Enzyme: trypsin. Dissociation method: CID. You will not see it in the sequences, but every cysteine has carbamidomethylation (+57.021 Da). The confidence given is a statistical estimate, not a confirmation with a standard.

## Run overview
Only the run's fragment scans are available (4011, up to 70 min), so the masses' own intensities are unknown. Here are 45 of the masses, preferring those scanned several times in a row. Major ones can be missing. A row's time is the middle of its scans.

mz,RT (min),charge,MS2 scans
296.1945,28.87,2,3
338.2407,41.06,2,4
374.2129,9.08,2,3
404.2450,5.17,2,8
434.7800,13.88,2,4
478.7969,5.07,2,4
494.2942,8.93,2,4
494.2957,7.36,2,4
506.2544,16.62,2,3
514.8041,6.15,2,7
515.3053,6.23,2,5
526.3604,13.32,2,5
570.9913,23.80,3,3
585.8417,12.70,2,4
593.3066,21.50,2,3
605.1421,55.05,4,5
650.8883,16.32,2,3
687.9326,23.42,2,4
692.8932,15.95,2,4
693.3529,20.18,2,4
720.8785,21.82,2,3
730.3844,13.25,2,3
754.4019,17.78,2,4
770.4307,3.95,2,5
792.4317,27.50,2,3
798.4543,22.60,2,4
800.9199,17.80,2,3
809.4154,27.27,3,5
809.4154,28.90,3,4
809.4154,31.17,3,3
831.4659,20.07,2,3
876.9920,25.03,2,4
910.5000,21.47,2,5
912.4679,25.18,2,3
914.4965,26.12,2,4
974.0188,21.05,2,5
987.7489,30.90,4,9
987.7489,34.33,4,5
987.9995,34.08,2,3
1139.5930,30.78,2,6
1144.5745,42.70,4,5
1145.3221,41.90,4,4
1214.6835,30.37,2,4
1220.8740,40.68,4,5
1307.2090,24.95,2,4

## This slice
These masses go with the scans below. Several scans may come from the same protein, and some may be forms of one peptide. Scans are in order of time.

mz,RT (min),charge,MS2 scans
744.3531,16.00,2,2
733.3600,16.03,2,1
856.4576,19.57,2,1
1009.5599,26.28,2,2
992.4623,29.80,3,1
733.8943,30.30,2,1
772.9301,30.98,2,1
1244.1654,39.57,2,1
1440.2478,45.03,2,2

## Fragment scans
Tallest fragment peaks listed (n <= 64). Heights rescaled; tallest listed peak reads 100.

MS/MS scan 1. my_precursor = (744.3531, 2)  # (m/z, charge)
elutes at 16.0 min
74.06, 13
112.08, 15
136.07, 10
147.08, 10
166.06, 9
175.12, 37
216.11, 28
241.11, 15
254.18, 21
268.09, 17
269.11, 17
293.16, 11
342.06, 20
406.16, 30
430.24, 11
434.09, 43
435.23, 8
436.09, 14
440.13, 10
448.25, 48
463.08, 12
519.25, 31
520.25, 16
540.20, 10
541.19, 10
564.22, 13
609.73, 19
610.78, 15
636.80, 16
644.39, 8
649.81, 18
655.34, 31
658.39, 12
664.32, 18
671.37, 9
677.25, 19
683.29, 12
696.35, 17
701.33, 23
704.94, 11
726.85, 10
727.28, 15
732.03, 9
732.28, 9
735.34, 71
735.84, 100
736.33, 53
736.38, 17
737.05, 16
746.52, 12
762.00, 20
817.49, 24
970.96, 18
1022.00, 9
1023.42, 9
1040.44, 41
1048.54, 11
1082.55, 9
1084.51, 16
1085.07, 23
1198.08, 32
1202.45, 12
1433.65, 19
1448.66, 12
Peptide call: not identified

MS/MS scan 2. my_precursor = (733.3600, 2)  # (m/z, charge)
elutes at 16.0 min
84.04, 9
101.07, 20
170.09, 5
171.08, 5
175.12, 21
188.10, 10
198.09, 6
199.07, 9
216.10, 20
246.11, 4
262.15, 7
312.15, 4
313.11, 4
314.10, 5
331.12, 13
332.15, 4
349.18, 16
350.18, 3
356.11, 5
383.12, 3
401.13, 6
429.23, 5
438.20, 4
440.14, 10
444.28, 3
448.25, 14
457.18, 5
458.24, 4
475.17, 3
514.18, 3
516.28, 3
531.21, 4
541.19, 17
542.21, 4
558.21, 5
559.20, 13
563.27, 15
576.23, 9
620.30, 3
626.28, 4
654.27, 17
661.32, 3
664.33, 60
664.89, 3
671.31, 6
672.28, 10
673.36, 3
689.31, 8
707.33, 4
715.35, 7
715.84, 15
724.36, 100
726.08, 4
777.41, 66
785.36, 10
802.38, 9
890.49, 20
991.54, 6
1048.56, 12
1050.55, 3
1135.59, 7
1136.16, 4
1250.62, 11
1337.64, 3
Peptide call: QSDSGTLITDVSSR - firm
Fragment annotation: 84.04 Imm-Q-NH3 | 101.07 a1 | 175.12 y1 | 188.10 a2 | 198.09 b2-H2O | 199.07 b2-NH3 | 216.10 b2 | 246.11 int. SGT | 262.15 y2 | 313.11 b3-H2O | 314.10 b3-NH3 | 331.12 b3 | 332.15 y3-NH3 | 349.18 y3 | 401.13 b4-NH3 | 448.25 y4 | 457.18 b5-H2O | 475.17 b5 | 516.28 y10-NH3++ | 558.21 b6-H2O | 559.20 b6-NH3 | 563.27 y5 | 576.23 b6 | 664.33 y6 | 671.31 b7-H2O | 672.28 b7-NH3 | 689.31 b7 | 724.36 prec-H2O++ | 777.41 y7 | 785.36 b8-NH3 | 802.38 b8 | 890.49 y8 | 991.54 y9 | 1048.56 y10 | 1135.59 y11 | 1250.62 y12 | 1337.64 y13

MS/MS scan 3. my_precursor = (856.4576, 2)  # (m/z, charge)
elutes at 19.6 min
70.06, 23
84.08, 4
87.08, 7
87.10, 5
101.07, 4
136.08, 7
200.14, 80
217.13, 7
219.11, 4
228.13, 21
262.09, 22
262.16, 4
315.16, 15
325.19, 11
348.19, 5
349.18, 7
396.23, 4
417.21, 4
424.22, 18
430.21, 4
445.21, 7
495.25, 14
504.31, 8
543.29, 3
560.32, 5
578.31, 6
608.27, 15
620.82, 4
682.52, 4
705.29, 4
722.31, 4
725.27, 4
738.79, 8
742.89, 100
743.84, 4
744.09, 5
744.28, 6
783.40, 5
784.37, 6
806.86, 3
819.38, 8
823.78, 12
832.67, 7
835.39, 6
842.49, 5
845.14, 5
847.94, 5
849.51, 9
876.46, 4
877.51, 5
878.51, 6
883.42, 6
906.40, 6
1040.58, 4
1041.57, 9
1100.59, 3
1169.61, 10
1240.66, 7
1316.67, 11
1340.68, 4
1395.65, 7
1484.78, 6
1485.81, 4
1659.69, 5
Peptide call: NIPFAEYPTYKQIK - firm
Fragment annotation: 70.06 Imm-P | 84.08 Imm-K-NH3 | 101.07 Imm-Q | 136.08 Imm-Y | 200.14 a2 | 228.13 b2 | 325.19 b3 | 445.21 int. PFAE | 543.29 b5 | 620.82 y10++ | 742.89 y12++ | 783.40 b13++ | 835.39 b7 | 847.94 prec-NH3++ | 877.51 y7 | 1040.58 y8 | 1169.61 y9 | 1240.66 y10 | 1484.78 y12

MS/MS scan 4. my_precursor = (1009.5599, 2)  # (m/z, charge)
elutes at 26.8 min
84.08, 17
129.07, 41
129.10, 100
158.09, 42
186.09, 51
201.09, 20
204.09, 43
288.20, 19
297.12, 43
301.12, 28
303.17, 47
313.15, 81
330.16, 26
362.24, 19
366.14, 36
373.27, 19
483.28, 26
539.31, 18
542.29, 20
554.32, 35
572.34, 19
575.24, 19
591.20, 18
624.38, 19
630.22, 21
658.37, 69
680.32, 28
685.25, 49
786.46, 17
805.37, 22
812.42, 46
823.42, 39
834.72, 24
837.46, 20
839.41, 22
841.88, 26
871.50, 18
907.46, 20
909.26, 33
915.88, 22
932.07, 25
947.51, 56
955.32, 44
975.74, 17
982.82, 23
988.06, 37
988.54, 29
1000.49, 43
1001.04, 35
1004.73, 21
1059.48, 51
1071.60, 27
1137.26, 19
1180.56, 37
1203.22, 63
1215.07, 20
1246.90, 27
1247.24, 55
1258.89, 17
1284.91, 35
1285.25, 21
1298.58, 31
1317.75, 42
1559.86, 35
Peptide call: unidentified

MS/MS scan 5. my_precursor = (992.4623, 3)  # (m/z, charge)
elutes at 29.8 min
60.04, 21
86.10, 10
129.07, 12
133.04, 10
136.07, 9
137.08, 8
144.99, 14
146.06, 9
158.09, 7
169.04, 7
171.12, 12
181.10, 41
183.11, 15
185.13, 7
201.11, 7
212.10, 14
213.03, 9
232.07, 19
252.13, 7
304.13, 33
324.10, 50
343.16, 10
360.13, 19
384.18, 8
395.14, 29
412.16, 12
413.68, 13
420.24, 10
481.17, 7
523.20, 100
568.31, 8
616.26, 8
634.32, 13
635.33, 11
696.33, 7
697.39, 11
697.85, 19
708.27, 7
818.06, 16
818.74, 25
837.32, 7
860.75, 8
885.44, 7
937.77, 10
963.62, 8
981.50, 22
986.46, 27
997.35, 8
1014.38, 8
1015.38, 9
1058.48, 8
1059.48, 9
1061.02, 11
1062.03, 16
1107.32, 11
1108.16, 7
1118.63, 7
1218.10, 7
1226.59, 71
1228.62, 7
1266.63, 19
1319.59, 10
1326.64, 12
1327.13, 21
Peptide call: YCAQPSFCPNELLQPLHDLAAEASSR isolated at M+1 - fair
Fragment annotation: 60.04 Imm-S | 86.10 Imm-L/I | 133.04 Imm-C(cam) | 136.07 Imm-Y | 158.09 y1-NH3 | 324.10 b2 | 360.13 int. CAQ | 384.18 int. AQPS | 395.14 b3 | 523.20 b4 | 697.85 y13++ | 837.32 b7-NH3 | 860.75 y23+++ | 986.46 prec-NH3+++ | 997.35 b8-NH3 | 1014.38 b8 | 1015.38 b8 isotope | 1061.02 y19++ | 1226.59 y22++ | 1266.63 y12

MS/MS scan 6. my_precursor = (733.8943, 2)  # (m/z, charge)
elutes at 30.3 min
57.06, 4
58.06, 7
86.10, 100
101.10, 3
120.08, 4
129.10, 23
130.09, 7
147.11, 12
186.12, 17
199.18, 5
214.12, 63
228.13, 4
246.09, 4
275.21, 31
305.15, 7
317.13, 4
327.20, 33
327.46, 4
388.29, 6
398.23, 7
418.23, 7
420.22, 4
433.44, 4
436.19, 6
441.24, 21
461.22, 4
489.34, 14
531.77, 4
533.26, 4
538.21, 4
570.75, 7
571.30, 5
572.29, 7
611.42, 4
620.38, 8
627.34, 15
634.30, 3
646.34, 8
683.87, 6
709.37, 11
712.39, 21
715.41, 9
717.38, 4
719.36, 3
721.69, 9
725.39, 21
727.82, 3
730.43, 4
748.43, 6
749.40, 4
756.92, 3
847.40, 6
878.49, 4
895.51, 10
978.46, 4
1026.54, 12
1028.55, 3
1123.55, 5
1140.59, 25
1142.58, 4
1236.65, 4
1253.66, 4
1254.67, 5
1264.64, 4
Peptide call: [+43.0058]-GILNMFQMTIKK - good
Fragment annotation: 86.10 Imm-L/I | 120.08 Imm-F | 129.10 y1-H2O | 130.09 y1-NH3 | 147.11 y1 | 186.12 a2 | 214.12 b2 | 246.09 int. NM | 275.21 y2 | 327.20 b3 | 388.29 y3 | 441.24 b4 | 489.34 y4 | 538.21 int. MFQM | 572.29 b5 | 620.38 y5 | 627.34 y10++ | 683.87 y11++ | 719.36 b6 | 725.39 prec-NH3++ | 730.43 y6-H2O | 748.43 y6 | 847.40 b7 | 878.49 y7-NH3 | 895.51 y7 | 978.46 b8 | 1026.54 y8 | 1123.55 y9-NH3 | 1140.59 y9 | 1236.65 y10-NH3 | 1253.66 y10

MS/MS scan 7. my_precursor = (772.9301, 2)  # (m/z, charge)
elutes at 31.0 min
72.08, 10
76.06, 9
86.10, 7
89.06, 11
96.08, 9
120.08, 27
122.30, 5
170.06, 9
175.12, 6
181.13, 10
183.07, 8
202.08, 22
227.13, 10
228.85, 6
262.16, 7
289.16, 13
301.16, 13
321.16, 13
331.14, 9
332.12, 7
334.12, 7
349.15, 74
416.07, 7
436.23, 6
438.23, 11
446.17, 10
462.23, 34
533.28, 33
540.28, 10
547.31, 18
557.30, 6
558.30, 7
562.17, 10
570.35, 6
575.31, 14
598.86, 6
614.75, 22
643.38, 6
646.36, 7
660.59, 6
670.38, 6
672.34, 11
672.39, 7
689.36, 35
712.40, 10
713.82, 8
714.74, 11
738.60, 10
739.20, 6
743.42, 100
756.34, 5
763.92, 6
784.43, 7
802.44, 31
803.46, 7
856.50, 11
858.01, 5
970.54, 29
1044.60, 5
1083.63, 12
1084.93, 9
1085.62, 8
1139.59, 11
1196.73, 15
Peptide call: NSFLINIPLPFGGR - firm
Fragment annotation: 86.10 Imm-L/I | 120.08 Imm-F | 175.12 y1 | 202.08 b2 | 289.16 y3 | 321.16 a3 | 331.14 b3-H2O | 332.12 b3-NH3 | 349.15 b3 | 436.23 y4 | 462.23 b4 | 533.28 y5 | 558.30 b5-NH3 | 575.31 b5 | 598.86 y11++ | 646.36 y6 | 672.34 b6-NH3 | 672.39 y12++ | 689.36 b6 | 743.42 y7 | 763.92 prec-H2O++ | 784.43 b7-H2O | 802.44 b7 | 856.50 y8 | 970.54 y9 | 1083.63 y10 | 1196.73 y11

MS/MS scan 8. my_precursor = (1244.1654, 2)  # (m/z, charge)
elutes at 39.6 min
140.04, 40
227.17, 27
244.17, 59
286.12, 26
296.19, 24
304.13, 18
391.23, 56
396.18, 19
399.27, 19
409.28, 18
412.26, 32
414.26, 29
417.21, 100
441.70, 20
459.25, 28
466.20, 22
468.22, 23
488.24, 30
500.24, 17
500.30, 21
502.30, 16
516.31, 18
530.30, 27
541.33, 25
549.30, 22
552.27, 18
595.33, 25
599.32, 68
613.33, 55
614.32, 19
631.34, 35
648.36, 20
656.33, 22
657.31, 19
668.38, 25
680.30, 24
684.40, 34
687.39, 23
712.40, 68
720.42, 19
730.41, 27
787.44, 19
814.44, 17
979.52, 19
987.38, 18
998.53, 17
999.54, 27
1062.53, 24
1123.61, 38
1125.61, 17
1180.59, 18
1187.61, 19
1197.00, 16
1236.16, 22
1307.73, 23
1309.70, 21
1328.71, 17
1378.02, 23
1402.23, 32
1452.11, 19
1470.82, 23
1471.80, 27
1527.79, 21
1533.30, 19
Peptide call: ATMILTVGGTAYAIYQLAVASFPK isolated at M+1 - fair
Fragment annotation: 244.17 y2 | 286.12 b3-H2O | 304.13 b3 | 391.23 y3 | 417.21 b4 | 530.30 b5 | 549.30 y5 | 613.33 b6-H2O | 631.34 b6 | 648.36 y6 | 712.40 b7-H2O | 730.41 b7 | 787.44 b8 | 998.53 b11-H2O | 999.54 b11-H2O isotope | 1123.61 y10 | 1307.73 y12 | 1470.82 y13

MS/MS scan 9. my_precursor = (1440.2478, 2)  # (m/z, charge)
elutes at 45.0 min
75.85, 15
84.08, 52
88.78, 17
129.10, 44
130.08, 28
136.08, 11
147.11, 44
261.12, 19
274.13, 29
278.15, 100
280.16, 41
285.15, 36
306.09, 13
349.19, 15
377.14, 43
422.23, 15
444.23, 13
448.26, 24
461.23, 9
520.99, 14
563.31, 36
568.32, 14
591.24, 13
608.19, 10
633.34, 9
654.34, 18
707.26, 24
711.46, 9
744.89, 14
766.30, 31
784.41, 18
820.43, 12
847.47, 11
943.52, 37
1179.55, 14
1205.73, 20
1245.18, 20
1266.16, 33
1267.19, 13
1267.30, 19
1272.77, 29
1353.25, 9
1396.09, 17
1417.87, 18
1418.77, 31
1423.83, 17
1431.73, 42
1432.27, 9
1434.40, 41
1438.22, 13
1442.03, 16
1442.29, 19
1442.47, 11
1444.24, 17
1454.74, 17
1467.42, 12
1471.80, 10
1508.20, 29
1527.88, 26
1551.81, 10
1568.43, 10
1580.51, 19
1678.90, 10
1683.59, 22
Peptide call: [+43.0058]-MMACAVIFETRPALALITTIANVAMK - speculative
Fragment annotation: 129.10 y1-H2O | 147.11 y1 | 278.15 y2 | 306.09 b2 | 349.19 y3 | 377.14 b3 | 444.23 int. CAVI | 448.26 y4 | 608.19 b5 | 633.34 y6 | 707.26 b6 | 847.47 y8 | 1266.16 b23++ | 1353.25 y25++ | 1431.73 prec-NH3++

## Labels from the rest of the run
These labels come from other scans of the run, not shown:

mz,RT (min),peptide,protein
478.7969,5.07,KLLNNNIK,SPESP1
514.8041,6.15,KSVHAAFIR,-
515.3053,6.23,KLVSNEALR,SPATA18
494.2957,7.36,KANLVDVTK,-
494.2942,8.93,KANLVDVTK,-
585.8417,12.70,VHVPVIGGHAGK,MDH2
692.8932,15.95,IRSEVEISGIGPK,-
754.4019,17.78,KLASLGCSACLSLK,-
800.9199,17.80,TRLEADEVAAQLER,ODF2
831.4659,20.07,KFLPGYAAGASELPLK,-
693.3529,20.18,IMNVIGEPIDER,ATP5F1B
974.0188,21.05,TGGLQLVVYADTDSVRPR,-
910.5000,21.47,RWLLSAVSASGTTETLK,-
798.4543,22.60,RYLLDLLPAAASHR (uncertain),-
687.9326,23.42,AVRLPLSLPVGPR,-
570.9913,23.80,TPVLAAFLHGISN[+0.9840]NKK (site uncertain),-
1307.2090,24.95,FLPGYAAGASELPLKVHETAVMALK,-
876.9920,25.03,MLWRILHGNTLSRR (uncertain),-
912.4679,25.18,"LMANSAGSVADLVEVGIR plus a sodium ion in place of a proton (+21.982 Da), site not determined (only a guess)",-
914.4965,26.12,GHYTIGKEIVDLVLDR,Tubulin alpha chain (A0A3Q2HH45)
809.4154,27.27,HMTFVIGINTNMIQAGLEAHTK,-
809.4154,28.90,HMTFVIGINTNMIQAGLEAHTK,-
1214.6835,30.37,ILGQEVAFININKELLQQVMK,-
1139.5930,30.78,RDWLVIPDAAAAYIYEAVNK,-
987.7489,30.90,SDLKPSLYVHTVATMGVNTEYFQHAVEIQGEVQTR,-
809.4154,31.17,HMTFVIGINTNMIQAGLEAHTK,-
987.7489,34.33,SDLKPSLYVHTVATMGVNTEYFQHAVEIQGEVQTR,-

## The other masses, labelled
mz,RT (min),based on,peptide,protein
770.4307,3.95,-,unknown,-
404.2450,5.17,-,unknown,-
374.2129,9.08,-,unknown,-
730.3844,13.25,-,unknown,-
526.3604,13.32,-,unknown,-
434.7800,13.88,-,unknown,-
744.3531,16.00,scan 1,unknown,-
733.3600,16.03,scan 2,QSDSGTLITDVSSR,-
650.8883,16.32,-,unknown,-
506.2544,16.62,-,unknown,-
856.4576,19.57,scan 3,NIPFAEYPTYKQIK,-
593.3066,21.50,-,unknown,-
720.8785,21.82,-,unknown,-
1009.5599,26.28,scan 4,unknown,-
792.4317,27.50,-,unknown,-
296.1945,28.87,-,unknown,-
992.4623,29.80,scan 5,YCAQPSFCPNELLQPLHDLAAEASSR isolated at M+1 (uncertain),-
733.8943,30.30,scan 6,[+43.0058]-GILNMFQMTIKK,-
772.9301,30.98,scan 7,NSFLINIPLPFGGR,-
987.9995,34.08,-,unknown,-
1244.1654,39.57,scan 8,ATMILTVGGTAYAIYQLAVASFPK isolated at M+1 (uncertain),"COX7A2, if the peptide is right"
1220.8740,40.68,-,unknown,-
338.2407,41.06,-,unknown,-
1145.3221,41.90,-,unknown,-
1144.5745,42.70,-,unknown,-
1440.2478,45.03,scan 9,[+43.0058]-MMACAVIFETRPALALITTIANVAMK (only a guess),-
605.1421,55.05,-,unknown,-